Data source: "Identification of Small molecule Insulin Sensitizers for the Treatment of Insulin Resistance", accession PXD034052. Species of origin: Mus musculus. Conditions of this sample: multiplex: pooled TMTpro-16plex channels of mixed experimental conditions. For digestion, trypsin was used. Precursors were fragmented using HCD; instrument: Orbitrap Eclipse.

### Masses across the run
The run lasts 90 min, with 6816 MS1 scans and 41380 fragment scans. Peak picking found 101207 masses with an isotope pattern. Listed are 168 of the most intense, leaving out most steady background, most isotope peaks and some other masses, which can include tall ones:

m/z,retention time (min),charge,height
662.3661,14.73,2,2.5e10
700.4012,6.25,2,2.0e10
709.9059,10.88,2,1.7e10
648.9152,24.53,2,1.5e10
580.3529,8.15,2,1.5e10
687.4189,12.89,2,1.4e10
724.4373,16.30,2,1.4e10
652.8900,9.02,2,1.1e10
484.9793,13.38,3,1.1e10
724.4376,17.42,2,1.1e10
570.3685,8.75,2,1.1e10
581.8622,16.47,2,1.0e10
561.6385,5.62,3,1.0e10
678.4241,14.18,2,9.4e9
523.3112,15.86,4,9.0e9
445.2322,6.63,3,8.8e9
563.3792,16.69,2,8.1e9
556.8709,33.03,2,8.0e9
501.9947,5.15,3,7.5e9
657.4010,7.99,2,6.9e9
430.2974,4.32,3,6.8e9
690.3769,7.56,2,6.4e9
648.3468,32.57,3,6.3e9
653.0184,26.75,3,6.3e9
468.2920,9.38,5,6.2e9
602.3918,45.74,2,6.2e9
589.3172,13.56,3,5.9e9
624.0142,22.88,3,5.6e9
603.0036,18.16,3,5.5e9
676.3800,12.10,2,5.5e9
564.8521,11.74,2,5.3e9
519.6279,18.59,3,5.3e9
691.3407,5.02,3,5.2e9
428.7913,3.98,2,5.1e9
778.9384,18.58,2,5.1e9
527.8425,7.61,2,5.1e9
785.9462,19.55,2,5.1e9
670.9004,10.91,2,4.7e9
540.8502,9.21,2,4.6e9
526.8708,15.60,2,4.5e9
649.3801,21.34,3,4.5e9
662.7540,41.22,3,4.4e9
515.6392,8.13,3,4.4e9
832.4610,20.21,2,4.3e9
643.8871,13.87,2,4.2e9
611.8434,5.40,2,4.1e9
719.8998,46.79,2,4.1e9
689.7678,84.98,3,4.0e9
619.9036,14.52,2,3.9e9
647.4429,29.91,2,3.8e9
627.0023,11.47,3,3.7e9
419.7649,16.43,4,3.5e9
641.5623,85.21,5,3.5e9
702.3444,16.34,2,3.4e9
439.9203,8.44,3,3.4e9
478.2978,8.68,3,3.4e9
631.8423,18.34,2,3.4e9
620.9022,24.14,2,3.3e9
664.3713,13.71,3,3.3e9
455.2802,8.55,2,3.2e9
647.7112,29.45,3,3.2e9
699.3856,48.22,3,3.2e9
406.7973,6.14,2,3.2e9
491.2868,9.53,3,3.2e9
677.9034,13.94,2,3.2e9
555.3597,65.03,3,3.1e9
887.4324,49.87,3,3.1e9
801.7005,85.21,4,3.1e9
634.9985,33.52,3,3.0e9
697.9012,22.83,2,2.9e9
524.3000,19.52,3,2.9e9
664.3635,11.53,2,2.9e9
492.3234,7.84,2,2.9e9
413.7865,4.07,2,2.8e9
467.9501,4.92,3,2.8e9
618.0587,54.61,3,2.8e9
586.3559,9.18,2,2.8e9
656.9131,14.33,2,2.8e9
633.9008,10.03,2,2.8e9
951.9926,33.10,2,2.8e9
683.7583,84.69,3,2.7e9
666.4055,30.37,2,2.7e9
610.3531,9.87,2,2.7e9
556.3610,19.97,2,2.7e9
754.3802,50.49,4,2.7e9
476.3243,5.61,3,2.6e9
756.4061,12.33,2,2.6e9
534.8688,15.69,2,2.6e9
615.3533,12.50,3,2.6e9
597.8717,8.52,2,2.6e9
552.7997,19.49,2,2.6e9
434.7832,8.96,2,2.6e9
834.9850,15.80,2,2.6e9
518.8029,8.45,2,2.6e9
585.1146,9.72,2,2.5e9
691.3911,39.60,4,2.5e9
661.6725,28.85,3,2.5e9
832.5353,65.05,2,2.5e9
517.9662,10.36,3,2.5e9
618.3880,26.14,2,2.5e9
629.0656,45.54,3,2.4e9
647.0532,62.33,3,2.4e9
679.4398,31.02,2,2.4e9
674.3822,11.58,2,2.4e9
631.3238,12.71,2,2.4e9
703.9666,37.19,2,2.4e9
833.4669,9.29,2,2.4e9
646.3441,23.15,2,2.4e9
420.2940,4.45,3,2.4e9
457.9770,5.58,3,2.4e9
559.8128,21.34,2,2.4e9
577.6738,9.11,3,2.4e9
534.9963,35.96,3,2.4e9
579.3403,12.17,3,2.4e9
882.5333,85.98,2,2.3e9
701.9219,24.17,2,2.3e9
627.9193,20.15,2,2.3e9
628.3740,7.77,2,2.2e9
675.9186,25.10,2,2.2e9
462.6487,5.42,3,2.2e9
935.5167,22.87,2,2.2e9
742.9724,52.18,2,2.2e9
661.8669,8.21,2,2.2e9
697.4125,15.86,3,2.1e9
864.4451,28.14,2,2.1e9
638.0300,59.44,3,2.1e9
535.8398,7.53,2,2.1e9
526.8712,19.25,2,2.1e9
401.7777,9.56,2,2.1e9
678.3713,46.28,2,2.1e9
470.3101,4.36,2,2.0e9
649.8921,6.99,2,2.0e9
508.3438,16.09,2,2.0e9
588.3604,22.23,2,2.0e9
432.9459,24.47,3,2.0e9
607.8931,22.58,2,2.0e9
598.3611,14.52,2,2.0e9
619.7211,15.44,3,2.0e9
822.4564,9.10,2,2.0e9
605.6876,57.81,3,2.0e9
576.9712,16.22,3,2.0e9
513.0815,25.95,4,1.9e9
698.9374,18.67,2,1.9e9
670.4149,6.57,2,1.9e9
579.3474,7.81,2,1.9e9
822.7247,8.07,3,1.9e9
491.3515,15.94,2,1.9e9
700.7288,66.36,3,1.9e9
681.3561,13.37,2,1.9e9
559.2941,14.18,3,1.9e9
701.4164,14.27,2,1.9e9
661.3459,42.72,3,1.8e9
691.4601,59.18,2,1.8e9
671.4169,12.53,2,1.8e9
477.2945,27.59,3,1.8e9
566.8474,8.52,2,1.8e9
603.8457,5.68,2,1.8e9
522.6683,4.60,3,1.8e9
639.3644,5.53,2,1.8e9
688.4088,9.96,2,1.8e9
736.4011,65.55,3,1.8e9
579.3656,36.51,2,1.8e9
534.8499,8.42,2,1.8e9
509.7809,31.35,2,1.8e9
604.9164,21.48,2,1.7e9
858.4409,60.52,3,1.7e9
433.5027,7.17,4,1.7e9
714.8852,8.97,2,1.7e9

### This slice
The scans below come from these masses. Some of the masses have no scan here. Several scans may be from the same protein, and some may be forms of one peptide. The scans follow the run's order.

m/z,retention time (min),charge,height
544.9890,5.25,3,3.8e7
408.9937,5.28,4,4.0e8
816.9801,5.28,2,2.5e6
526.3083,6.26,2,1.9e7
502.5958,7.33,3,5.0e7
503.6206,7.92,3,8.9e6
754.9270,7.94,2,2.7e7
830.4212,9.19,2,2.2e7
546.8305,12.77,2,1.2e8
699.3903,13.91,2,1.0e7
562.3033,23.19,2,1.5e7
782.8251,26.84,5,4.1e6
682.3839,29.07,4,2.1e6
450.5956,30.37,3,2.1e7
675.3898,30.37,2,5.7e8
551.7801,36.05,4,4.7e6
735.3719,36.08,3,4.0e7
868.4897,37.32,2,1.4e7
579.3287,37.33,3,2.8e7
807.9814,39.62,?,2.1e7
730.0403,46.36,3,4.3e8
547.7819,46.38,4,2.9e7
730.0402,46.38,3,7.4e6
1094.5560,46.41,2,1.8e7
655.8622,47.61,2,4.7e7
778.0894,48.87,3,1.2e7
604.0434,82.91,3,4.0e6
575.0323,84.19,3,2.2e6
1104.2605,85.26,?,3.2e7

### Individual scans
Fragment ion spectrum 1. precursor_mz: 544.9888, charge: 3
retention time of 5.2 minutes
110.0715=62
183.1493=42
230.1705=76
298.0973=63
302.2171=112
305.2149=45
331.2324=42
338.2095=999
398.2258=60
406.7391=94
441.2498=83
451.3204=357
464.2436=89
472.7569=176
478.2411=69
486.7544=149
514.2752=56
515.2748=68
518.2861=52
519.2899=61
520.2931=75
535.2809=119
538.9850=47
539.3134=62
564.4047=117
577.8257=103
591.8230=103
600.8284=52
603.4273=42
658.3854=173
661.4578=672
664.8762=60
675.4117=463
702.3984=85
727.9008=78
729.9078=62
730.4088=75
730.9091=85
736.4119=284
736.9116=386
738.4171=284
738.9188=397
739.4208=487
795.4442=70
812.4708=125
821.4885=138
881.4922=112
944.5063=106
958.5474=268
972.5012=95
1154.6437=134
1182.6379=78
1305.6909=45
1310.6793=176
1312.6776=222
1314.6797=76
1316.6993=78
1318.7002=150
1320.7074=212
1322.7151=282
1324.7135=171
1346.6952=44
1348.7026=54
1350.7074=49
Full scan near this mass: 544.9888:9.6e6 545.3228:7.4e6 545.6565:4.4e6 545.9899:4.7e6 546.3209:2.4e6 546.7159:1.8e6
Candidate: [TMTpro]-RVDHC[Carbamidomethyl]PIK[TMTpro]
Confidence in the match: very high
Not ruled out: -
Fragment matches: 110.0715 (H immonium) | 298.0973 (internal HC[Carbamidomethyl]) | 305.2149 (tag ion) | 331.2324 (y3++) | 338.2095 (b3++) | 398.2258 (b4-NH3++) | 406.7391 (b4++) | 451.3204 (y1+) | 478.2411 (b5-NH3++) | 486.7544 (b5++) | 535.2809 (b6++) | 538.9850 (p-H2O+++) | 539.3134 (p-NH3+++) | 564.4047 (y2+) | 577.8257 (y7-H2O++) | 591.8230 (b7++) | 658.3854 (b3-NH3+) | 661.4578 (y3+) | 675.4117 (b3+) | 795.4442 (b4-NH3+) | 812.4708 (b4+) | 821.4885 (y4+) | 944.5063 (a5+) | 958.5474 (y5+) | 972.5012 (b5+) | 1154.6437 (a7+) | 1182.6379 (b7+)

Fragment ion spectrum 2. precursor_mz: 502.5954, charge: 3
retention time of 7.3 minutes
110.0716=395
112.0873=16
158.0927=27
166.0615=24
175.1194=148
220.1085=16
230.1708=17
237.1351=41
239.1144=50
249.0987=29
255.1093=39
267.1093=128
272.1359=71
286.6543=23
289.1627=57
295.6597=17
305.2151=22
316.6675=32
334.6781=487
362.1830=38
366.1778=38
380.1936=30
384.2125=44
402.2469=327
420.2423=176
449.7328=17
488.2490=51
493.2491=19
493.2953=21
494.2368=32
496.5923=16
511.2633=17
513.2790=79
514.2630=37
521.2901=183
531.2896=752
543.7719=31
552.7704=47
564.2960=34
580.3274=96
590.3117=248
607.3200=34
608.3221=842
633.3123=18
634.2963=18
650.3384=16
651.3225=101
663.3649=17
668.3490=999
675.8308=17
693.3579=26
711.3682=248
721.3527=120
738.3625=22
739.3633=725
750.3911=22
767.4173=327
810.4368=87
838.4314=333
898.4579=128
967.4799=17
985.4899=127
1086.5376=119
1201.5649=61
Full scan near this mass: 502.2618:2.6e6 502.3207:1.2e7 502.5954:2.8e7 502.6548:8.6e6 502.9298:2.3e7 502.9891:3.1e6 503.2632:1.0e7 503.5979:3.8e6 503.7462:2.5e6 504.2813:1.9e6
Candidate: [TMTpro]-DTSMVHELNR
Confidence in the match: very high
Not ruled out: -
Fragment matches: 110.0716 (H immonium) | 112.0873 (R-NH3 immonium) | 158.0927 (y1-NH3+) | 175.1194 (y1+) | 237.1351 (internal VH) | 239.1144 (internal HE-CO) | 249.0987 (internal HE-H2O) | 267.1093 (internal HE) | 272.1359 (y2-NH3+) | 289.1627 (y2+) | 305.2151 (tag ion) | 334.6781 (y5++) | 362.1830 (internal HEL-H2O) | 366.1778 (internal VHE) | 380.1936 (internal HEL) | 384.2125 (y6++) | 402.2469 (y3+) | 420.2423 (b1+) | 449.7328 (y7++) | 488.2490 (b6++) | 493.2491 (y8++) | 493.2953 (a2+) | 494.2368 (internal HELN) | 496.5923 (p-H2O+++) | 513.2790 (y4-H2O+) | 514.2630 (y4-NH3+) | 521.2901 (b2+) | 531.2896 (y4+) | 543.7719 (y9++) | 552.7704 (b7++) | 580.3274 (a3+) | 590.3117 (b3-H2O+) | 608.3221 (b3+) | 650.3384 (y5-H2O+) | 651.3225 (y5-NH3+) | 668.3490 (y5+) | 711.3682 (a4+) | 721.3527 (b4-H2O+) | 739.3633 (b4+) | 750.3911 (y6-NH3+) | 767.4173 (y6+) | 810.4368 (a5+) | 838.4314 (b5+) | 898.4579 (y7+) | 967.4799 (y8-H2O+) | 985.4899 (y8+) | 1086.5376 (y9+)

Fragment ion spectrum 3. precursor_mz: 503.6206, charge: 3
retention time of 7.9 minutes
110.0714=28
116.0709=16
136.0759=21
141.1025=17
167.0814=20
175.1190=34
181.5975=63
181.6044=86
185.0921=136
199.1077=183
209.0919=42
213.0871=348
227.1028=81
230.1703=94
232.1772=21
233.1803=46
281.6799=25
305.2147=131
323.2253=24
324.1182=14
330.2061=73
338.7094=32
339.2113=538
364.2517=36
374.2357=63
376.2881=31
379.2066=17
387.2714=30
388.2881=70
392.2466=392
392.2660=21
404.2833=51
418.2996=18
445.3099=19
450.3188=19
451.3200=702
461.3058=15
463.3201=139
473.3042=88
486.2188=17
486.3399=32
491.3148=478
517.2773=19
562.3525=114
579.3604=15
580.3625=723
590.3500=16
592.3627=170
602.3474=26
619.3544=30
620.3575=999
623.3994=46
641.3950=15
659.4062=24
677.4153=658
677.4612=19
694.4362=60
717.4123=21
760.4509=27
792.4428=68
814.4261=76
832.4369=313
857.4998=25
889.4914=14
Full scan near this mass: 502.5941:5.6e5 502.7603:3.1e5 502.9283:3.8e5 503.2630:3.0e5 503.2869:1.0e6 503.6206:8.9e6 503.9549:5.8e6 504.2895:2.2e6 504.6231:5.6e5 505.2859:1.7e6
Candidate: [TMTpro]-SVEPDPEK[TMTpro]
Confidence in the match: very high
Not ruled out: -
Fragment matches: 185.0921 (internal PD-CO) | 199.1077 (internal EP-CO) | 209.0919 (internal EP-H2O) | 213.0871 (internal PD) | 227.1028 (internal EP) | 281.6799 (y2-H2O++) | 305.2147 (tag ion) | 330.2061 (y3-H2O++) | 339.2113 (y3++) | 364.2517 (a1+) | 392.2466 (b1+) | 451.3200 (y1+) | 463.3201 (a2+) | 473.3042 (b2-H2O+) | 491.3148 (b2+) | 562.3525 (y2-H2O+) | 580.3625 (y2+) | 592.3627 (a3+) | 602.3474 (b3-H2O+) | 620.3575 (b3+) | 659.4062 (y3-H2O+) | 677.4153 (y3+) | 717.4123 (b4+) | 792.4428 (y4+) | 814.4261 (b5-H2O+) | 832.4369 (b5+) | 889.4914 (y5+)

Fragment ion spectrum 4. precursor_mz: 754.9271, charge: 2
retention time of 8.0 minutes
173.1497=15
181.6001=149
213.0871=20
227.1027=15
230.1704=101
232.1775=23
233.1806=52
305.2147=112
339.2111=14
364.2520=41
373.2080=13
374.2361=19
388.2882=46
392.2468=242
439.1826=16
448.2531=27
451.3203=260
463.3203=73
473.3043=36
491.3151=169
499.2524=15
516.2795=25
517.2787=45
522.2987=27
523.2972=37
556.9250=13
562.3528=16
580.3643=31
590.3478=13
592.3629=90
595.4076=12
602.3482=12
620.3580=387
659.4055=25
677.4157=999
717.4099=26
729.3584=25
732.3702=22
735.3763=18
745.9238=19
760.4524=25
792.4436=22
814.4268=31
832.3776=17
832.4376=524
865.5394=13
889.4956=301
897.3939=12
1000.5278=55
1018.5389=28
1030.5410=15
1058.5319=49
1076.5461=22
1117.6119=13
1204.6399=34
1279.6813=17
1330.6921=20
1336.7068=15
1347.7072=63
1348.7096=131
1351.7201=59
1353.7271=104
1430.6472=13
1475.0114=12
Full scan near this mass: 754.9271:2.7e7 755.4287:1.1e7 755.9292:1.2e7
Same neutral mass as scan 3, at another charge and at about the same time. Shared peaks include scan 3's b3+, b4+, b5+, y1+, y2+, y3+, y4+ and y5+.
Candidate: [TMTpro]-SVEPDPEK[TMTpro]
Confidence in the match: very high
Not ruled out: -
Fragment matches: 213.0871 (internal PD) | 227.1027 (internal EP) | 305.2147 (tag ion) | 364.2520 (a1+) | 392.2468 (b1+) | 439.1826 (internal EPDP) | 451.3203 (y1+) | 463.3203 (a2+) | 473.3043 (b2-H2O+) | 491.3151 (b2+) | 562.3528 (y2-H2O+) | 580.3643 (y2+) | 592.3629 (a3+) | 602.3482 (b3-H2O+) | 620.3580 (b3+) | 659.4055 (y3-H2O+) | 677.4157 (y3+) | 717.4099 (b4+) | 745.9238 (p-H2O++) | 792.4436 (y4+) | 814.4268 (b5-H2O+) | 832.4376 (b5+) | 889.4956 (y5+) | 1000.5278 (y6-H2O+) | 1018.5389 (y6+) | 1030.5410 (a7+) | 1058.5319 (b7+) | 1117.6119 (y7+)

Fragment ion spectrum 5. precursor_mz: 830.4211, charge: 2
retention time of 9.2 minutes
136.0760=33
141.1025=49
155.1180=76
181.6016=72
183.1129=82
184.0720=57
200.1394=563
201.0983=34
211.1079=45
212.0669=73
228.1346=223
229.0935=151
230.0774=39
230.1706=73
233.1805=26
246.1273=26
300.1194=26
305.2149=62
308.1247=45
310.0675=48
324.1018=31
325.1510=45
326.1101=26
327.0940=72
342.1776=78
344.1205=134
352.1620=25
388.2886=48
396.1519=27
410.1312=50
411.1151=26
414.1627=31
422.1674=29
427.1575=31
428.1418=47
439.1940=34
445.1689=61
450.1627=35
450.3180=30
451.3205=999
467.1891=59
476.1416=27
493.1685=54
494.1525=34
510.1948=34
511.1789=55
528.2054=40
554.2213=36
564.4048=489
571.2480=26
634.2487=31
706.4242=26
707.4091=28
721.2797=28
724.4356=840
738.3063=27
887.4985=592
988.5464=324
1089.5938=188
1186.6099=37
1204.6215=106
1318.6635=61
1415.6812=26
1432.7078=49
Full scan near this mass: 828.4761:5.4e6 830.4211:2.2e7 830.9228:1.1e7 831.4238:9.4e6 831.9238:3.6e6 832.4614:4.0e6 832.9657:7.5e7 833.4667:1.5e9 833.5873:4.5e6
Candidate: NINNDTTYC[Carbamidomethyl]IK[TMTpro]
Confidence in the match: very high
Not ruled out: -
Fragment matches: 136.0760 (Y immonium) | 200.1394 (a2+) | 201.0983 (internal NN-CO) | 211.1079 (b2-NH3+) | 228.1346 (b2+) | 229.0935 (internal NN) | 230.0774 (internal ND) | 305.2149 (tag ion) | 324.1018 (internal YC[Carbamidomethyl]) | 325.1510 (b3-NH3+) | 342.1776 (b3+) | 344.1205 (internal NND) | 439.1940 (b4-NH3+) | 445.1689 (internal NNDT) | 451.3205 (y1+) | 554.2213 (b5-NH3+) | 564.4048 (y2+) | 571.2480 (b5+) | 706.4242 (y3-H2O+) | 707.4091 (y3-NH3+) | 724.4356 (y3+) | 887.4985 (y4+) | 988.5464 (y5+) | 1089.5938 (y6+) | 1186.6099 (y7-H2O+) | 1204.6215 (y7+) | 1318.6635 (y8+) | 1415.6812 (y9-NH3+) | 1432.7078 (y9+)

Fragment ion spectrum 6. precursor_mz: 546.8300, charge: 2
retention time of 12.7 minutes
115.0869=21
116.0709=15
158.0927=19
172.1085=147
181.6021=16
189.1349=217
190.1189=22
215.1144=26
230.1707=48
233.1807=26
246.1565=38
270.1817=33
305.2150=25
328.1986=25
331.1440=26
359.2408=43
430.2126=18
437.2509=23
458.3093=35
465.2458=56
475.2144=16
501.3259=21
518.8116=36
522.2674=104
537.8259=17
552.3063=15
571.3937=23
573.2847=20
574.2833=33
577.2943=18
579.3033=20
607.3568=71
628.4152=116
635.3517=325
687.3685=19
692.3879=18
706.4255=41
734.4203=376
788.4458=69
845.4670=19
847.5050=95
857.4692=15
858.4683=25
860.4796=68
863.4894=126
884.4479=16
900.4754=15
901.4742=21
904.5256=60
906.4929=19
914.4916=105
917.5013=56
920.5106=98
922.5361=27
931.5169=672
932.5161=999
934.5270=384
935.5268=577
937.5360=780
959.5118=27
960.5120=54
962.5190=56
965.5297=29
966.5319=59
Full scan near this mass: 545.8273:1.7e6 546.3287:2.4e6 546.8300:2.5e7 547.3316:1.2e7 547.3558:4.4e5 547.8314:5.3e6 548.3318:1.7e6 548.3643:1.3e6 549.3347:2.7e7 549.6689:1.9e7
Candidate: [TMTpro]-C[Carbamidomethyl]GLVIGR[Methyl]
Confidence in the match: high
Not ruled out: -
Fragment matches: 172.1085 (y1-NH3+) | 189.1349 (y1+) | 246.1565 (y2+) | 270.1817 (internal GLV) | 305.2150 (tag ion) | 359.2408 (y3+) | 437.2509 (a1+) | 458.3093 (y4+) | 465.2458 (b1+) | 522.2674 (b2+) | 537.8259 (p-H2O++) | 571.3937 (y5+) | 607.3568 (a3+) | 628.4152 (y6+) | 635.3517 (b3+) | 706.4255 (a4+) | 734.4203 (b4+) | 847.5050 (b5+) | 904.5256 (b6+)

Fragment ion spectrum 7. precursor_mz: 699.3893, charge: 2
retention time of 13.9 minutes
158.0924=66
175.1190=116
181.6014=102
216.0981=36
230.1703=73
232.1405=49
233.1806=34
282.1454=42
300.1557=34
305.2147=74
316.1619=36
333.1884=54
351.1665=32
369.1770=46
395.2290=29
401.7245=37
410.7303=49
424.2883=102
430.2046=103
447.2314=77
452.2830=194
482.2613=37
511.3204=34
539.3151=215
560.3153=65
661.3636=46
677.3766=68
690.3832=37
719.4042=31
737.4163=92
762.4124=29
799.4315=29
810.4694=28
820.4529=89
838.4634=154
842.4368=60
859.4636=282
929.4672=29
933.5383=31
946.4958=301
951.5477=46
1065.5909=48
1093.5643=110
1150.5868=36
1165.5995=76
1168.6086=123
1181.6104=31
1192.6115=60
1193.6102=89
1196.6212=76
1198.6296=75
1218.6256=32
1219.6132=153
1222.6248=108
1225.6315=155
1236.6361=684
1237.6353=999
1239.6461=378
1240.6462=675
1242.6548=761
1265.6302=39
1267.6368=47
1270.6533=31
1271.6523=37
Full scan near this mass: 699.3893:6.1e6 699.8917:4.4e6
Candidate: [TMTpro]-FSPTTINTGR
Confidence in the match: very high
Not ruled out: -
Fragment matches: 158.0924 (y1-NH3+) | 175.1190 (y1+) | 232.1405 (y2+) | 282.1454 (internal PTT-H2O) | 300.1557 (internal PTT) | 305.2147 (tag ion) | 316.1619 (y3-NH3+) | 333.1884 (y3+) | 424.2883 (a1+) | 430.2046 (y4-NH3+) | 447.2314 (y4+) | 452.2830 (b1+) | 511.3204 (a2+) | 539.3151 (b2+) | 560.3153 (y5+) | 661.3636 (y6+) | 690.3832 (p-H2O++) | 719.4042 (b4-H2O+) | 737.4163 (b4+) | 762.4124 (y7+) | 810.4694 (a5+) | 820.4529 (b5-H2O+) | 838.4634 (b5+) | 842.4368 (y8-NH3+) | 859.4636 (y8+) | 929.4672 (y9-NH3+) | 933.5383 (b6-H2O+) | 946.4958 (y9+) | 951.5477 (b6+) | 1065.5909 (b7+)

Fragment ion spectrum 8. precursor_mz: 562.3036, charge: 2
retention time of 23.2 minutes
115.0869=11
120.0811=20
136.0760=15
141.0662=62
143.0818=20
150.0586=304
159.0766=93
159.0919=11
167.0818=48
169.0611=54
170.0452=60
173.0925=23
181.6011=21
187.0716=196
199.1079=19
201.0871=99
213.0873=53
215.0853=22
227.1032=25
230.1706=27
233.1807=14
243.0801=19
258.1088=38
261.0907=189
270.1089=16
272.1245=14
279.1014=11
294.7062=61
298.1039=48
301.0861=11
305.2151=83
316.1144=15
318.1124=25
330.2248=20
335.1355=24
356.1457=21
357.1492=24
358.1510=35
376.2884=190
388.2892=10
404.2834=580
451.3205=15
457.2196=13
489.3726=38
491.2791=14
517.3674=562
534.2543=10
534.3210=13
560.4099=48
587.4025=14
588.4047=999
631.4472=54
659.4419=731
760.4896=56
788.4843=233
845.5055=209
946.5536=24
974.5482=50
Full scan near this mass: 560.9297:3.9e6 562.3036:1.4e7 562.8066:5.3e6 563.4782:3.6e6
Candidate: [TMTpro]-VIAAEGEM
Confidence in the match: high
Not ruled out: -
Fragment matches: 115.0869 (internal AA-CO) | 143.0818 (internal AA) | 150.0586 (y1+) | 159.0766 (internal EG-CO) | 169.0611 (internal EG-H2O) | 173.0925 (internal AE-CO) | 187.0716 (internal EG) | 201.0871 (internal AE) | 258.1088 (internal AEG) | 261.0907 (y2-H2O+) | 272.1245 (internal AAE) | 279.1014 (y2+) | 298.1039 (internal EGE-H2O) | 305.2151 (tag ion) | 316.1144 (internal EGE) | 318.1124 (y3-H2O+) | 376.2884 (a1+) | 404.2834 (b1+) | 489.3726 (a2+) | 517.3674 (b2+) | 560.4099 (a3+) | 588.4047 (b3+) | 631.4472 (a4+) | 659.4419 (b4+) | 760.4896 (a5+) | 788.4843 (b5+) | 845.5055 (b6+) | 946.5536 (a7+) | 974.5482 (b7+)

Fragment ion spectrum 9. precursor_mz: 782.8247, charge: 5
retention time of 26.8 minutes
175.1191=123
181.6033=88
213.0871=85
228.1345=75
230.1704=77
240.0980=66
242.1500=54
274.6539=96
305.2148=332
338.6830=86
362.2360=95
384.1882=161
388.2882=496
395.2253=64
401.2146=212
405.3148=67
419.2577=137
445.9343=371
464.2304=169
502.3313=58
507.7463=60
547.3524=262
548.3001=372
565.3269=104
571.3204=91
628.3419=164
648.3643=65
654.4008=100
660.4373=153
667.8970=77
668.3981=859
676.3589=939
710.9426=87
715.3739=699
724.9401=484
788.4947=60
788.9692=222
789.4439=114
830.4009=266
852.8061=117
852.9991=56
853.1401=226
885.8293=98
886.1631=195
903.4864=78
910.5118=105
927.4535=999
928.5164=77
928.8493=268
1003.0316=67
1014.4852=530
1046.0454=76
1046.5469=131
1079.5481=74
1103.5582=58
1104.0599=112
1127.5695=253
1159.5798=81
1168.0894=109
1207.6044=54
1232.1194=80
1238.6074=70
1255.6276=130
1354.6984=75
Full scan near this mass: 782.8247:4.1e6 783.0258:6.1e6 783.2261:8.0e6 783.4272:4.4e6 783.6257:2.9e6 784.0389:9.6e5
Candidate: [TMTpro]-GGEQINK[TMTpro]IQQDSGC[Carbamidomethyl]K[TMTpro]VQISPDSGGLPER
Confidence in the match: very high
Not ruled out: -
Fragment matches: 175.1191 (y1+) | 213.0871 (internal PD) | 228.1345 (internal IN) | 242.1500 (internal QI) | 305.2148 (tag ion) | 362.2360 (b1+) | 384.1882 (y3-NH3+) | 401.2146 (y3+) | 419.2577 (b2+) | 464.2304 (y9++) | 507.7463 (y10++) | 547.3524 (internal NK[TMTpro]) | 548.3001 (b3+) | 571.3204 (y5+) | 628.3419 (y6+) | 648.3643 (a4+) | 660.4373 (internal INK[TMTpro]) | 668.3981 (b7++) | 676.3589 (b4+) | 715.3739 (y7+) | 724.9401 (b8++) | 788.4947 (internal QINK[TMTpro]) | 788.9692 (b9++) | 789.4439 (b5+) | 830.4009 (y8+) | 852.8061 (b15+++) | 852.9991 (b10++) | 853.1401 (b15+++ isotope) | 885.8293 (b16+++) | 886.1631 (b16+++ isotope) | 903.4864 (b6+) | 910.5118 (b11++) | 927.4535 (y9+) | 928.5164 (b17+++) | 1014.4852 (y10+) | 1046.0454 (y17++) | 1046.5469 (y17++ isotope) | 1103.5582 (y18++) | 1104.0599 (y18++ isotope) | 1127.5695 (y11+) | 1238.6074 (y12-NH3+) | 1255.6276 (y12+) | 1354.6984 (y13+)

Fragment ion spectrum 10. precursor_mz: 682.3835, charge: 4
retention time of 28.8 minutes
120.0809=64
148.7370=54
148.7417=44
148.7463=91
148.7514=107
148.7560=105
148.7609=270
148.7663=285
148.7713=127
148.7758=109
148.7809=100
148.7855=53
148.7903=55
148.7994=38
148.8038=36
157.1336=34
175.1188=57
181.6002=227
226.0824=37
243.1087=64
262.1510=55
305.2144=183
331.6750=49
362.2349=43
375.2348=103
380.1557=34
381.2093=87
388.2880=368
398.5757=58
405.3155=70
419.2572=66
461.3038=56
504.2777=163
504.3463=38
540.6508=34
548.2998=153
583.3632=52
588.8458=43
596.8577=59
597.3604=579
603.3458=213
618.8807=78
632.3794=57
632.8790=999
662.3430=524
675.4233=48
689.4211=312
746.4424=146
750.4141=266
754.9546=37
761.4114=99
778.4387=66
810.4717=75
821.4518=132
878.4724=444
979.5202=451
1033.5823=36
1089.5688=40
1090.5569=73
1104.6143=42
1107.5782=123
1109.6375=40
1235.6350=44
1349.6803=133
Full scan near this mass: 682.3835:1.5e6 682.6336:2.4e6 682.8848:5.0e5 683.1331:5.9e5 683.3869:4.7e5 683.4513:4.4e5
Candidate: [TMTpro]-GGENVK[TMTpro]AINQQTGAFVEISR
Confidence in the match: very high
Not ruled out: -
Fragment matches: 120.0809 (F immonium) | 175.1188 (y1+) | 243.1087 (internal NQ) | 262.1510 (y2+) | 305.2144 (tag ion) | 362.2349 (b1+) | 375.2348 (y3+) | 419.2572 (b2+) | 504.2777 (y4+) | 504.3463 (internal K[TMTpro]A) | 548.2998 (b3+) | 588.8458 (b6-NH3++) | 597.3604 (b6++) | 603.3458 (y5+) | 632.8790 (b7++) | 662.3430 (b4+) | 689.4211 (b8++) | 746.4424 (b9++) | 750.4141 (y6+) | 761.4114 (b5+) | 810.4717 (b10++) | 821.4518 (y7+) | 878.4724 (y8+) | 979.5202 (y9+) | 1089.5688 (y10-H2O+) | 1090.5569 (y10-NH3+) | 1107.5782 (y10+) | 1235.6350 (y11+) | 1349.6803 (y12+)

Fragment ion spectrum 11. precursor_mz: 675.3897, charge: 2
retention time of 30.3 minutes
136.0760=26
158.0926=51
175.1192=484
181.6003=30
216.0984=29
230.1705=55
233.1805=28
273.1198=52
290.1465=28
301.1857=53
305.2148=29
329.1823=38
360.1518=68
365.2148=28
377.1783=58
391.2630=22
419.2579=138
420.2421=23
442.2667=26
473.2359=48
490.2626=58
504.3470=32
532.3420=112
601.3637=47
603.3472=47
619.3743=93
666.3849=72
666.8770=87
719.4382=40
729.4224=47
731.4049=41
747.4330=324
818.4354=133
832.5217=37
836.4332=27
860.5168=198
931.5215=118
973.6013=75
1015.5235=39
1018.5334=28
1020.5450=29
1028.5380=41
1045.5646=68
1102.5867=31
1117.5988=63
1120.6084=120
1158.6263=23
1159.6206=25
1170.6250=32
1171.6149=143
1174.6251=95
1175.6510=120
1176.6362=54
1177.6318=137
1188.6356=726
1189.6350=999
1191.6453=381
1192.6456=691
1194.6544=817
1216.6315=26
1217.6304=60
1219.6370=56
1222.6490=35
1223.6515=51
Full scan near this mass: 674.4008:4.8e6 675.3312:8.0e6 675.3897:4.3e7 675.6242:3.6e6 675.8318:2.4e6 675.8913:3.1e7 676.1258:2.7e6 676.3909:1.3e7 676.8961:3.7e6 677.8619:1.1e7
Candidate: [TMTpro]-NLSQILSDR
Confidence in the match: very high
Not ruled out: -
Fragment matches: 158.0926 (y1-NH3+) | 175.1192 (y1+) | 273.1198 (y2-NH3+) | 290.1465 (y2+) | 305.2148 (tag ion) | 329.1823 (internal LSQ) | 360.1518 (y3-NH3+) | 377.1783 (y3+) | 391.2630 (a1+) | 419.2579 (b1+) | 442.2667 (internal LSQI) | 473.2359 (y4-NH3+) | 490.2626 (y4+) | 504.3470 (a2+) | 532.3420 (b2+) | 601.3637 (b3-H2O+) | 603.3472 (y5+) | 619.3743 (b3+) | 666.3849 (p-H2O++) | 666.8770 (p-NH3++) | 719.4382 (a4+) | 729.4224 (b4-H2O+) | 731.4049 (y6+) | 747.4330 (b4+) | 818.4354 (y7+) | 832.5217 (a5+) | 860.5168 (b5+) | 931.5215 (y8+) | 973.6013 (b6+) | 1158.6263 (b8-NH3+) | 1159.6206 (b8-NH3+ isotope) | 1175.6510 (b8+)

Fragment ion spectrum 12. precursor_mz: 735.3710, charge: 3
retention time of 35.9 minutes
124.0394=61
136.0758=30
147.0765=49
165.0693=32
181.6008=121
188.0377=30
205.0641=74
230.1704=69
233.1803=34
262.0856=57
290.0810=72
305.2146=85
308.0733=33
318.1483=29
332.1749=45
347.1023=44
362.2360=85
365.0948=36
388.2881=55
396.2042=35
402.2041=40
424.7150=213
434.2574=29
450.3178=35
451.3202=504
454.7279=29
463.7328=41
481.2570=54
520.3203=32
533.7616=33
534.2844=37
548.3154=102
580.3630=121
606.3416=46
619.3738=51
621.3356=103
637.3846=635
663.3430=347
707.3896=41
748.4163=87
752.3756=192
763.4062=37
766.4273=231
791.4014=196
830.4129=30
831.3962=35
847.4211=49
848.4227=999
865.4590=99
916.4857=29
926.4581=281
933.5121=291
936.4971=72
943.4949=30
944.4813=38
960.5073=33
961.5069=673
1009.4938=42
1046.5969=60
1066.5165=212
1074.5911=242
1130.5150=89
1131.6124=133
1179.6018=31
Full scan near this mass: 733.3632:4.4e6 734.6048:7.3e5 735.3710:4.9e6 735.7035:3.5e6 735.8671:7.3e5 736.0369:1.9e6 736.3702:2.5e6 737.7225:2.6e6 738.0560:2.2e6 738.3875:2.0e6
Candidate: [TMTpro]-GWDQGLLGM[Oxidation]C[Carbamidomethyl]EGEK[TMTpro]
Confidence in the match: very high
Not ruled out: -
Fragment matches: 205.0641 (internal GM[Oxidation]) | 262.0856 (internal C[Carbamidomethyl]E-CO) | 290.0810 (internal C[Carbamidomethyl]E) | 305.2146 (tag ion) | 308.0733 (internal M[Oxidation]C[Carbamidomethyl]) | 318.1483 (internal LGM[Oxidation]) | 347.1023 (internal C[Carbamidomethyl]EG) | 362.2360 (b1+) | 365.0948 (internal GM[Oxidation]C[Carbamidomethyl]) | 451.3202 (y1+) | 454.7279 (y5-H2O++) | 463.7328 (y5++) | 520.3203 (a2+) | 548.3154 (b2+) | 580.3630 (y2+) | 619.3738 (y3-H2O+) | 637.3846 (y3+) | 663.3430 (b3+) | 748.4163 (y4-H2O+) | 763.4062 (a4+) | 766.4273 (y4+) | 791.4014 (b4+) | 830.4129 (b5-H2O+) | 831.3962 (b5-NH3+) | 848.4227 (b5+) | 926.4581 (y5+) | 933.5121 (a6+) | 943.4949 (b6-H2O+) | 944.4813 (b6-NH3+) | 961.5069 (b6+) | 1009.4938 (y6-CH4SO+) | 1046.5969 (a7+) | 1066.5165 (y7-CH4SO+) | 1074.5911 (b7+) | 1130.5150 (y7+) | 1131.6124 (b8+) | 1179.6018 (y8-CH4SO+)

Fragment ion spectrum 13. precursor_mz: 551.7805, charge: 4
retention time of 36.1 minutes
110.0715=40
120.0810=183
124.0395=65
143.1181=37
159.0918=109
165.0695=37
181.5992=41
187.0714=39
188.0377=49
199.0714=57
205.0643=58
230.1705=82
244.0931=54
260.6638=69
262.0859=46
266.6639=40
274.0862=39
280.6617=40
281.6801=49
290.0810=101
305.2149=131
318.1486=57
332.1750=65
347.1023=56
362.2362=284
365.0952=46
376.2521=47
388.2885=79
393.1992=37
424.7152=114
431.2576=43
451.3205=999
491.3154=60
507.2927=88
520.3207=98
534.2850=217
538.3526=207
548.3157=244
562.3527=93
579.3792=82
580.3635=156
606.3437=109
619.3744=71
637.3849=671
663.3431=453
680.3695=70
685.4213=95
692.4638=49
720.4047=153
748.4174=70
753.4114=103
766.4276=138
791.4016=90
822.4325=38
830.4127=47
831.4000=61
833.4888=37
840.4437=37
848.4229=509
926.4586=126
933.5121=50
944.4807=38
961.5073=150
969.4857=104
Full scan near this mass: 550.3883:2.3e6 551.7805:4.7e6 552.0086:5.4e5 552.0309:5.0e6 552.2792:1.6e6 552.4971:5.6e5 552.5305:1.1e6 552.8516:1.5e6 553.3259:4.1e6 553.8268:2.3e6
The same neutral mass as scan 12, at another charge and at about the same time. The peaks in common include that scan's b4+, b5+, b6+, y1+, y2+, y3+, y4+ and y5+.
Candidate: [TMTpro]-GWDQGLLGM[Oxidation]C[Carbamidomethyl]EGEK[TMTpro]
Confidence in the match: very high
Not ruled out: -
Fragment matches: 159.0918 (W immonium) | 187.0714 (internal EG) | 205.0643 (internal GM[Oxidation]) | 244.0931 (internal DQ) | 262.0859 (internal C[Carbamidomethyl]E-CO) | 281.6801 (y2-H2O++) | 290.0810 (internal C[Carbamidomethyl]E) | 305.2149 (tag ion) | 318.1486 (internal LGM[Oxidation]) | 347.1023 (internal C[Carbamidomethyl]EG) | 362.2362 (b1+) | 365.0952 (internal GM[Oxidation]C[Carbamidomethyl]) | 451.3205 (y1+) | 520.3207 (a2+) | 548.3157 (b2+) | 562.3527 (y2-H2O+) | 580.3635 (y2+) | 619.3744 (y3-H2O+) | 637.3849 (y3+) | 663.3431 (b3+) | 748.4174 (y4-H2O+) | 766.4276 (y4+) | 791.4016 (b4+) | 830.4127 (b5-H2O+) | 831.4000 (b5-NH3+) | 848.4229 (b5+) | 926.4586 (y5+) | 933.5121 (a6+) | 944.4807 (b6-NH3+) | 961.5073 (b6+)

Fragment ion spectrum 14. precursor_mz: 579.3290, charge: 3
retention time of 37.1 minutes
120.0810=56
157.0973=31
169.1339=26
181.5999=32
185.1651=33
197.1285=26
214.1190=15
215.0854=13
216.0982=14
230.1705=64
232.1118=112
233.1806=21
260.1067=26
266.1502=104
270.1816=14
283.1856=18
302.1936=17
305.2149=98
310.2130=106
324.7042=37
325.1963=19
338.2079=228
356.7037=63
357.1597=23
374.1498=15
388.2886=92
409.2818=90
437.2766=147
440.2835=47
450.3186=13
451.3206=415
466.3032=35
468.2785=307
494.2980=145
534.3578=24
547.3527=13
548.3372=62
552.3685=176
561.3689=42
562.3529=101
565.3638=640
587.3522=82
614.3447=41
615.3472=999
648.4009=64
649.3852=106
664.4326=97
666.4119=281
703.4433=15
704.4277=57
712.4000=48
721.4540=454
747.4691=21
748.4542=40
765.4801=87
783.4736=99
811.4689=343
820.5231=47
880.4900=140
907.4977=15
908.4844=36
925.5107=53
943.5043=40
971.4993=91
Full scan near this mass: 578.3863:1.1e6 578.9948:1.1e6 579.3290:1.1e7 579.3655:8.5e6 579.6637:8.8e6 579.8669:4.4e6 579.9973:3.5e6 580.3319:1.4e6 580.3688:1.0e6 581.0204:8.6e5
Candidate: [TMTpro]-YFPVC[Carbamidomethyl]VNTK[TMTpro]
Confidence in the match: very high
Not ruled out: -
Fragment matches: 120.0810 (F immonium) | 169.1339 (internal PV-CO) | 197.1285 (internal PV) | 214.1190 (internal VN) | 216.0982 (internal NT) | 232.1118 (internal VC[Carbamidomethyl]-CO) | 260.1067 (internal VC[Carbamidomethyl]) | 305.2149 (tag ion) | 324.7042 (y3-H2O++) | 325.1963 (y3-NH3++) | 357.1597 (internal PVC[Carbamidomethyl]) | 374.1498 (internal C[Carbamidomethyl]VN) | 440.2835 (a1+) | 451.3206 (y1+) | 468.2785 (b1+) | 534.3578 (y2-H2O+) | 552.3685 (y2+) | 587.3522 (a2+) | 615.3472 (b2+) | 648.4009 (y3-H2O+) | 649.3852 (y3-NH3+) | 666.4119 (y3+) | 712.4000 (b3+) | 747.4691 (y4-H2O+) | 748.4542 (y4-NH3+) | 765.4801 (y4+) | 783.4736 (a4+) | 811.4689 (b4+) | 907.4977 (y5-H2O+) | 908.4844 (y5-NH3+) | 925.5107 (y5+) | 943.5043 (a5+) | 971.4993 (b5+)

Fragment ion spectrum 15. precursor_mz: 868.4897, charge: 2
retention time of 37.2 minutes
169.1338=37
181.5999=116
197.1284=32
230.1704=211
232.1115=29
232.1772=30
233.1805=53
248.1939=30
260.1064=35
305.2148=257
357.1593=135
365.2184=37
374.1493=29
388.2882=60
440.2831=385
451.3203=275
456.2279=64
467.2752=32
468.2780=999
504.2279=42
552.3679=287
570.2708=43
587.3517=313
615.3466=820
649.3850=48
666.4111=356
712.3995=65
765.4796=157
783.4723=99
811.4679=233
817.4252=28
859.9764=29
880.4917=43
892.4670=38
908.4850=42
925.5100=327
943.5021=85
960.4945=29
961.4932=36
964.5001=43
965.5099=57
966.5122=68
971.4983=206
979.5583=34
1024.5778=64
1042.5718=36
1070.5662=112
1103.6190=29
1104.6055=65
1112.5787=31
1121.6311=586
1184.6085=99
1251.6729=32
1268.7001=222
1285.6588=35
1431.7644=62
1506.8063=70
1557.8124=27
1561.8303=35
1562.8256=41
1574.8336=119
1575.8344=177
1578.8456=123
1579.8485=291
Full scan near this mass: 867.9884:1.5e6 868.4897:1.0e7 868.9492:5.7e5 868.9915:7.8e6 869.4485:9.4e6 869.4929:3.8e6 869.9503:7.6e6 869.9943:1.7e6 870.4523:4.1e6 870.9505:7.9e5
Same neutral mass as scan 14, at another charge and at about the same time. Recurring here: scan 14's b3+, b4+, b5+, y1+, y2+, y3+, y4+ and y5+.
Candidate: [TMTpro]-YFPVC[Carbamidomethyl]VNTK[TMTpro]
Confidence in the match: very high
Not ruled out: -
Fragment matches: 169.1338 (internal PV-CO) | 197.1284 (internal PV) | 232.1115 (internal VC[Carbamidomethyl]-CO) | 260.1064 (internal VC[Carbamidomethyl]) | 305.2148 (tag ion) | 357.1593 (internal PVC[Carbamidomethyl]) | 374.1493 (internal C[Carbamidomethyl]VN) | 440.2831 (a1+) | 451.3203 (y1+) | 456.2279 (internal PVC[Carbamidomethyl]V) | 468.2780 (b1+) | 504.2279 (internal FPVC[Carbamidomethyl]) | 552.3679 (y2+) | 570.2708 (internal PVC[Carbamidomethyl]VN) | 587.3517 (a2+) | 615.3466 (b2+) | 649.3850 (y3-NH3+) | 666.4111 (y3+) | 712.3995 (b3+) | 765.4796 (y4+) | 783.4723 (a4+) | 811.4679 (b4+) | 859.9764 (p-NH3++) | 908.4850 (y5-NH3+) | 925.5100 (y5+) | 943.5021 (a5+) | 971.4983 (b5+) | 1024.5778 (y6+) | 1042.5718 (a6+) | 1070.5662 (b6+) | 1103.6190 (y7-H2O+) | 1104.6055 (y7-NH3+) | 1121.6311 (y7+) | 1184.6085 (b7+) | 1251.6729 (y8-NH3+) | 1268.7001 (y8+) | 1285.6588 (b8+)

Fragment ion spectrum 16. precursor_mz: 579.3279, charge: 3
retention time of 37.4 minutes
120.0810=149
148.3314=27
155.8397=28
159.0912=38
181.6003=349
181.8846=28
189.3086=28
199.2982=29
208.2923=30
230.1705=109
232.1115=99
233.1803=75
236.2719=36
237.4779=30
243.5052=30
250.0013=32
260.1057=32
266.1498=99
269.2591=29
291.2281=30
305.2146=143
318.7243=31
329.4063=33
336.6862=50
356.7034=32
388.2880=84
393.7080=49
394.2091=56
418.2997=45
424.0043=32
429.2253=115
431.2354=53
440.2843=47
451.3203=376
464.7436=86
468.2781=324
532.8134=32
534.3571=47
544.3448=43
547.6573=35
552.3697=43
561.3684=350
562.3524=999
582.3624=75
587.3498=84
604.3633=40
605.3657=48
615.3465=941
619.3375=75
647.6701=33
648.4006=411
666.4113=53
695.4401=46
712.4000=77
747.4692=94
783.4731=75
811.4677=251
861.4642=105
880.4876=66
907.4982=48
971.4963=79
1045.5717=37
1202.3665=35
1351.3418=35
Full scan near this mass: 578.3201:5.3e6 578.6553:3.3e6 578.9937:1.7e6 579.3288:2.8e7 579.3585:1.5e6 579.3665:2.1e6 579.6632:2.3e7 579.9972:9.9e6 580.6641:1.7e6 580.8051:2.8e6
Same neutral mass as scan 15, at another charge and at about the same time. Shared peaks include scan 15's b1+, b2+, b3+, b4+, b5+, y1+, y2+ and y3+.
Candidate: [TMTpro]-YFPVC[Carbamidomethyl]VNTK[TMTpro]
Confidence in the match: very high
Not ruled out: -
Fragment matches: 120.0810 (F immonium) | 232.1115 (internal VC[Carbamidomethyl]-CO) | 260.1057 (internal VC[Carbamidomethyl]) | 305.2146 (tag ion) | 440.2843 (a1+) | 451.3203 (y1+) | 468.2781 (b1+) | 534.3571 (y2-H2O+) | 552.3697 (y2+) | 587.3498 (a2+) | 615.3465 (b2+) | 648.4006 (y3-H2O+) | 666.4113 (y3+) | 712.4000 (b3+) | 747.4692 (y4-H2O+) | 783.4731 (a4+) | 811.4677 (b4+) | 907.4982 (y5-H2O+) | 971.4963 (b5+)

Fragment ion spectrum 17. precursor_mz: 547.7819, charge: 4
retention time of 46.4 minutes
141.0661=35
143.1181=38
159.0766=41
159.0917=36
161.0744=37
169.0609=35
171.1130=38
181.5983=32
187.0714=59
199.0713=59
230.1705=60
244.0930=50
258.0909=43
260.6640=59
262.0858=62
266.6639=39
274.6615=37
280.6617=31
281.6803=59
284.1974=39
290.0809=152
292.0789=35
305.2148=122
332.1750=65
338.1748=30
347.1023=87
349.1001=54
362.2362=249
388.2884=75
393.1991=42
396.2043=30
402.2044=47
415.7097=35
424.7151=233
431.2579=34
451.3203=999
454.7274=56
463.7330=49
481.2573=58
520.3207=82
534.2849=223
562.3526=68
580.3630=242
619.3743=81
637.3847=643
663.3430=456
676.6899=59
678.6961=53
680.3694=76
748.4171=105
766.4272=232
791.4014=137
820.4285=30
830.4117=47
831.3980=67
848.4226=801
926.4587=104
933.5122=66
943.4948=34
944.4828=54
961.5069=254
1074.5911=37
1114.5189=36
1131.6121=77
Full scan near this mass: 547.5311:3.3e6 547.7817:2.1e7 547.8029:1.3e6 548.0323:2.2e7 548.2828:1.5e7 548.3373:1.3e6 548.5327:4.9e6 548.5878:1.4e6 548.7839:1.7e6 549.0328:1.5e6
Against scan 12, the neutral mass is about 15.99 Da lighter. Shared peaks include that scan's b7+, b8+, y1+, y2+, y3+, y4+, y5+ and y5++. Moved by the same mass: that scan's y7+ to 1114.5189.
Candidate: [TMTpro]-GWDQGLLGMC[Carbamidomethyl]EGEK[TMTpro]
Confidence in the match: very high
Not ruled out: -
Fragment matches: 143.1181 (internal GL-CO) | 159.0766 (internal EG-CO) | 159.0917 (W immonium) | 169.0609 (internal EG-H2O) | 171.1130 (internal GL) | 187.0714 (internal EG) | 244.0930 (internal DQ) | 262.0858 (internal C[Carbamidomethyl]E-CO) | 281.6803 (y2-H2O++) | 284.1974 (internal GLL) | 290.0809 (internal C[Carbamidomethyl]E) | 292.0789 (internal MC[Carbamidomethyl]) | 305.2148 (tag ion) | 347.1023 (internal C[Carbamidomethyl]EG) | 349.1001 (internal GMC[Carbamidomethyl]) | 362.2362 (b1+) | 451.3203 (y1+) | 454.7274 (y5-H2O++) | 463.7330 (y5++) | 520.3207 (a2+) | 562.3526 (y2-H2O+) | 580.3630 (y2+) | 619.3743 (y3-H2O+) | 637.3847 (y3+) | 663.3430 (b3+) | 748.4171 (y4-H2O+) | 766.4272 (y4+) | 791.4014 (b4+) | 820.4285 (a5+) | 830.4117 (b5-H2O+) | 831.3980 (b5-NH3+) | 848.4226 (b5+) | 926.4587 (y5+) | 933.5122 (a6+) | 943.4948 (b6-H2O+) | 944.4828 (b6-NH3+) | 961.5069 (b6+) | 1074.5911 (b7+) | 1114.5189 (y7+) | 1131.6121 (b8+)

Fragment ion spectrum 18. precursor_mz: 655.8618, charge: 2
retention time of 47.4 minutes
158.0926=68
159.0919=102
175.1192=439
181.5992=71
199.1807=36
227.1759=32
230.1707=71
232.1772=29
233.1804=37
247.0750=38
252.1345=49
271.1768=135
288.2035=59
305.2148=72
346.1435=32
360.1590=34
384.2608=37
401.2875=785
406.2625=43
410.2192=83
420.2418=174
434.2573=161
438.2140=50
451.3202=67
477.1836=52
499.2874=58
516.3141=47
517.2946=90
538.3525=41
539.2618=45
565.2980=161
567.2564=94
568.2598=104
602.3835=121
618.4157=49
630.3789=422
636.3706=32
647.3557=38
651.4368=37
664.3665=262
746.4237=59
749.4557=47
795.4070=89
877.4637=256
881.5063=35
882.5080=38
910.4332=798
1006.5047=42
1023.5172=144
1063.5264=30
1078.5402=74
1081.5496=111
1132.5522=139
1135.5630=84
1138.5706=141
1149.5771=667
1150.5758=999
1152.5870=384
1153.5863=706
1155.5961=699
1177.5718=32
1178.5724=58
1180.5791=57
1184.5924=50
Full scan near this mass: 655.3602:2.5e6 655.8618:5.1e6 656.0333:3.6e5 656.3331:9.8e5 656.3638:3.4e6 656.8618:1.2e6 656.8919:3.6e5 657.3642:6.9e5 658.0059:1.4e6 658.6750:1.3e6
Candidate: [TMTpro]-EMVMDILR
Confidence in the match: very high
Not ruled out: -
Fragment matches: 158.0926 (y1-NH3+) | 175.1192 (y1+) | 271.1768 (y2-NH3+) | 288.2035 (y2+) | 305.2148 (tag ion) | 346.1435 (internal VMD) | 360.1590 (internal MDI) | 384.2608 (y3-NH3+) | 401.2875 (y3+) | 406.2625 (a1+) | 434.2573 (b1+) | 477.1836 (internal MVMD) | 499.2874 (y4-NH3+) | 516.3141 (y4+) | 565.2980 (b2+) | 636.3706 (a3+) | 647.3557 (y5+) | 664.3665 (b3+) | 746.4237 (y6+) | 795.4070 (b4+) | 877.4637 (y7+) | 910.4332 (b5+) | 1023.5172 (b6+)

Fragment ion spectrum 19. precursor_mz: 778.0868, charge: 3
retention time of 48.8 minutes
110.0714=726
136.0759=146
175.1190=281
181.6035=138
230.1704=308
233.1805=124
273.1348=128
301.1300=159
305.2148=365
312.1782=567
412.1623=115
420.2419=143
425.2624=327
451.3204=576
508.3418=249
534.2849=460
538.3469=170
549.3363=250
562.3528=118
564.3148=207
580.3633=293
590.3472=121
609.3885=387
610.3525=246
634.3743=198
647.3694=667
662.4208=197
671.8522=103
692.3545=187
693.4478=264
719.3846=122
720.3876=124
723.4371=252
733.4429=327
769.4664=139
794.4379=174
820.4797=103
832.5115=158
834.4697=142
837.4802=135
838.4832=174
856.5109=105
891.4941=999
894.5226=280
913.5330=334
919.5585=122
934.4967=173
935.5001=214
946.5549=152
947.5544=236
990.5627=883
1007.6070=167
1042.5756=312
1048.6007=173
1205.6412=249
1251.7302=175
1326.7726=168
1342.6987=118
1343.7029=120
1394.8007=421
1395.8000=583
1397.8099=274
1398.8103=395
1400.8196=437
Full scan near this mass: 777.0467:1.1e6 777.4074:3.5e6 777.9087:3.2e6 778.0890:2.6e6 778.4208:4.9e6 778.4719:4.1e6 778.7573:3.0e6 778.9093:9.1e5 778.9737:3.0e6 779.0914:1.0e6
Candidate: [TMTpro]-GGDLMLVHYEGYLEK[TMTpro]
Confidence in the match: very high
Not ruled out: -
Fragment matches: 110.0714 (H immonium) | 136.0759 (Y immonium) | 273.1348 (internal HY-CO) | 301.1300 (internal HY) | 305.2148 (tag ion) | 420.2419 (y4-NH3++) | 451.3204 (y1+) | 534.2849 (b3+) | 562.3528 (y2-H2O+) | 564.3148 (b8++) | 580.3633 (y2+) | 647.3694 (b4+) | 671.8522 (y8++) | 693.4478 (y3+) | 856.5109 (y4+) | 891.4941 (b6+) | 913.5330 (y5+) | 990.5627 (b7+) | 1042.5756 (y6+) | 1205.6412 (y7+) | 1342.6987 (y8+) | 1343.7029 (y8+ isotope)

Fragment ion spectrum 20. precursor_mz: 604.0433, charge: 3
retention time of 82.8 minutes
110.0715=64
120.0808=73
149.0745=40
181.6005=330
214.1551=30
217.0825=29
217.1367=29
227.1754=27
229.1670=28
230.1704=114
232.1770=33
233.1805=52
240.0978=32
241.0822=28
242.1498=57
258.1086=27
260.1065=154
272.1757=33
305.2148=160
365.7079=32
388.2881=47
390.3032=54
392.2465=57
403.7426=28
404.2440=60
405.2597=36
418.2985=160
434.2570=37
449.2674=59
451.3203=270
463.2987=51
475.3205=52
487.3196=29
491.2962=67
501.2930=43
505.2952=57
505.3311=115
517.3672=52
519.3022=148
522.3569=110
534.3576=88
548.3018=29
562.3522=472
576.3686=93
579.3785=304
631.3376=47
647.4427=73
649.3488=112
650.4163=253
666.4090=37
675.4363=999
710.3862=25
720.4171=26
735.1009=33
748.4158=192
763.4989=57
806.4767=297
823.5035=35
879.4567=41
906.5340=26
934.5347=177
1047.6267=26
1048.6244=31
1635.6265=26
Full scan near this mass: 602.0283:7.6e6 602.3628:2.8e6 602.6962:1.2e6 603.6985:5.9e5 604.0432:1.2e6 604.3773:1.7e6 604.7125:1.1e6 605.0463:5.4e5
Candidate: [TMTpro]-SGLIMQLLAGAK[TMTpro]
Confidence in the match: very high
Not ruled out: -
Fragment matches: 214.1551 (internal QL-CO) | 227.1754 (internal LI) | 242.1498 (internal QL) | 260.1065 (internal MQ) | 305.2148 (tag ion) | 392.2465 (b1+) | 449.2674 (b2+) | 451.3203 (y1+) | 505.3311 (y2-NH3+) | 522.3569 (y2+) | 534.3576 (a3+) | 562.3522 (b3+) | 579.3785 (y3+) | 647.4427 (a4+) | 650.4163 (y4+) | 675.4363 (b4+) | 763.4989 (y5+) | 806.4767 (b5+) | 906.5340 (a6+) | 934.5347 (b6+) | 1047.6267 (b7+) | 1048.6244 (b7+ isotope)

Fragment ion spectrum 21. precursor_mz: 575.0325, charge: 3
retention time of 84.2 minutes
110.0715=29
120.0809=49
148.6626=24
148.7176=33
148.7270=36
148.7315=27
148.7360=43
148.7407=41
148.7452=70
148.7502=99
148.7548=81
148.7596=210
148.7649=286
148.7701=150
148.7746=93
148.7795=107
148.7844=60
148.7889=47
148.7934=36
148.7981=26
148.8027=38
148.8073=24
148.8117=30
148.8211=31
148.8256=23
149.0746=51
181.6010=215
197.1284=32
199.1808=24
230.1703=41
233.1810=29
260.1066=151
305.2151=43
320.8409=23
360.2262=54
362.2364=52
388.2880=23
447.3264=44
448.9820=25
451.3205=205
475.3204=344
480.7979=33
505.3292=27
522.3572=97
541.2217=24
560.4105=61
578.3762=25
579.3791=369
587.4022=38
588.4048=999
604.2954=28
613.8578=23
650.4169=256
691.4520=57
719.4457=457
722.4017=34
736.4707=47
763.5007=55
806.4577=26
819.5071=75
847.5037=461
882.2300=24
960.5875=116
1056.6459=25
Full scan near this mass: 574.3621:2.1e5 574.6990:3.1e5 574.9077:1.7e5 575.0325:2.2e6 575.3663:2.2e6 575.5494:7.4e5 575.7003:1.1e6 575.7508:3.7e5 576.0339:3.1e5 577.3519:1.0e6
Compared with scan 20, this peptide measures about 87.03 Da lighter. Shared peaks include that scan's y1+, y2+, y3+, y4+ and y5+. Moved by the same mass: that scan's b2+ to 362.2364 (b1+ here), b3+ to 475.3204 (b2+ here), b4+ to 588.4048 (b3+ here), b5+ to 719.4457 (b4+ here), b6+ to 847.5037 (b5+ here).
Candidate: [TMTpro]-GLIMQLLAGAK[TMTpro]
Confidence in the match: very high
Not ruled out: -
Fragment matches: 260.1066 (internal MQ) | 305.2151 (tag ion) | 362.2364 (b1+) | 447.3264 (a2+) | 451.3205 (y1+) | 475.3204 (b2+) | 505.3292 (y2-NH3+) | 522.3572 (y2+) | 560.4105 (a3+) | 579.3791 (y3+) | 588.4048 (b3+) | 650.4169 (y4+) | 691.4520 (a4+) | 719.4457 (b4+) | 763.5007 (y5+) | 819.5071 (a5+) | 847.5037 (b5+) | 960.5875 (b6+) | 1056.6459 (b7-NH3+)

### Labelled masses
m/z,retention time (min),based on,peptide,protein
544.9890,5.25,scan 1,[TMTpro]-RVDHC[Carbamidomethyl]PIK[TMTpro],Fkbp2
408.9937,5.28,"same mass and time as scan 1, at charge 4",[TMTpro]-RVDHC[Carbamidomethyl]PIK[TMTpro],Fkbp2
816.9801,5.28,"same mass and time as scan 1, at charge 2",[TMTpro]-RVDHC[Carbamidomethyl]PIK[TMTpro],Fkbp2
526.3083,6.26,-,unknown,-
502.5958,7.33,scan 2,[TMTpro]-DTSMVHELNR,Sec61a2
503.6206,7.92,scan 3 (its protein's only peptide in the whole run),[TMTpro]-SVEPDPEK[TMTpro],Ndufb7 (rests on one peptide)
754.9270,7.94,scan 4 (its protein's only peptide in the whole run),[TMTpro]-SVEPDPEK[TMTpro],Ndufb7 (rests on one peptide)
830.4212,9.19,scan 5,NINNDTTYC[Carbamidomethyl]IK[TMTpro],Lactb2
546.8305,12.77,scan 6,[TMTpro]-C[Carbamidomethyl]GLVIGR[Methyl],Khsrp
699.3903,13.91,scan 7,[TMTpro]-FSPTTINTGR,Sec61a2
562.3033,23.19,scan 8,[TMTpro]-VIAAEGEM,Stom (or a close relative)
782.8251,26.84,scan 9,[TMTpro]-GGEQINK[TMTpro]IQQDSGC[Carbamidomethyl]K[TMTpro]VQISPDSGGLPER,Khsrp
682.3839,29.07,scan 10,[TMTpro]-GGENVK[TMTpro]AINQQTGAFVEISR,Khsrp
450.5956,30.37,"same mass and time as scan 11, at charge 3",[TMTpro]-NLSQILSDR,Stom
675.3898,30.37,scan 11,[TMTpro]-NLSQILSDR,Stom
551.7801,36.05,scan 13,[TMTpro]-GWDQGLLGM[Oxidation]C[Carbamidomethyl]EGEK[TMTpro],Fkbp2
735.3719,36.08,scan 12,[TMTpro]-GWDQGLLGM[Oxidation]C[Carbamidomethyl]EGEK[TMTpro],Fkbp2
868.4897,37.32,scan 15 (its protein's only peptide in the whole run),[TMTpro]-YFPVC[Carbamidomethyl]VNTK[TMTpro],Washc1 (rests on one peptide)
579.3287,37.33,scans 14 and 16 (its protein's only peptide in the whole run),[TMTpro]-YFPVC[Carbamidomethyl]VNTK[TMTpro],Washc1 (rests on one peptide)
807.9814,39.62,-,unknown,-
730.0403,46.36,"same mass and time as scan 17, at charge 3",[TMTpro]-GWDQGLLGMC[Carbamidomethyl]EGEK[TMTpro],Fkbp2
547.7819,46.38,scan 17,[TMTpro]-GWDQGLLGMC[Carbamidomethyl]EGEK[TMTpro],Fkbp2
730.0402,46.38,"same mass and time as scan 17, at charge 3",[TMTpro]-GWDQGLLGMC[Carbamidomethyl]EGEK[TMTpro],Fkbp2
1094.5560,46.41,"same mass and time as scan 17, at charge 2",[TMTpro]-GWDQGLLGMC[Carbamidomethyl]EGEK[TMTpro],Fkbp2
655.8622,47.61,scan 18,[TMTpro]-EMVMDILR,Khsrp
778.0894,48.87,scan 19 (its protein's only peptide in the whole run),[TMTpro]-GGDLMLVHYEGYLEK[TMTpro],Fkbp14 (rests on one peptide)
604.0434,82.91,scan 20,[TMTpro]-SGLIMQLLAGAK[TMTpro],Sec61a2 (or a close relative)
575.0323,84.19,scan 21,[TMTpro]-GLIMQLLAGAK[TMTpro],Sec61a2 (or a close relative)
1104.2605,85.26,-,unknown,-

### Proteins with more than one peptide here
- Scans 1, 12, 13 and 17: 2 peptides of Peptidyl-prolyl cis-trans isomerase FKBP2 (Fkbp2, P45878). These scans cover residues 36-43 and 86-99 of its 140 residues.
- Scans 2, 7, 20 and 21: 4 peptides of Protein transport protein Sec61 subunit alpha isoform 2 (Sec61a2, Q9JLR1). These scans cover residues 87-98, 196-205 and 406-415 of its 476 residues. 2 of the peptides could also come from a close relative.
- Scans 6, 9, 10 and 18: 4 peptides of Far upstream element-binding protein 2 (Khsrp, Q3U0V1). These scans cover residues 164-191, 298-305 and 437-463 of its 748 residues.
- Scans 8 and 11: 2 peptides of Stomatin (Stom, P54116). These scans cover residues 159-167 and 221-228 of its 284 residues. 1 of the peptides could also come from a close relative.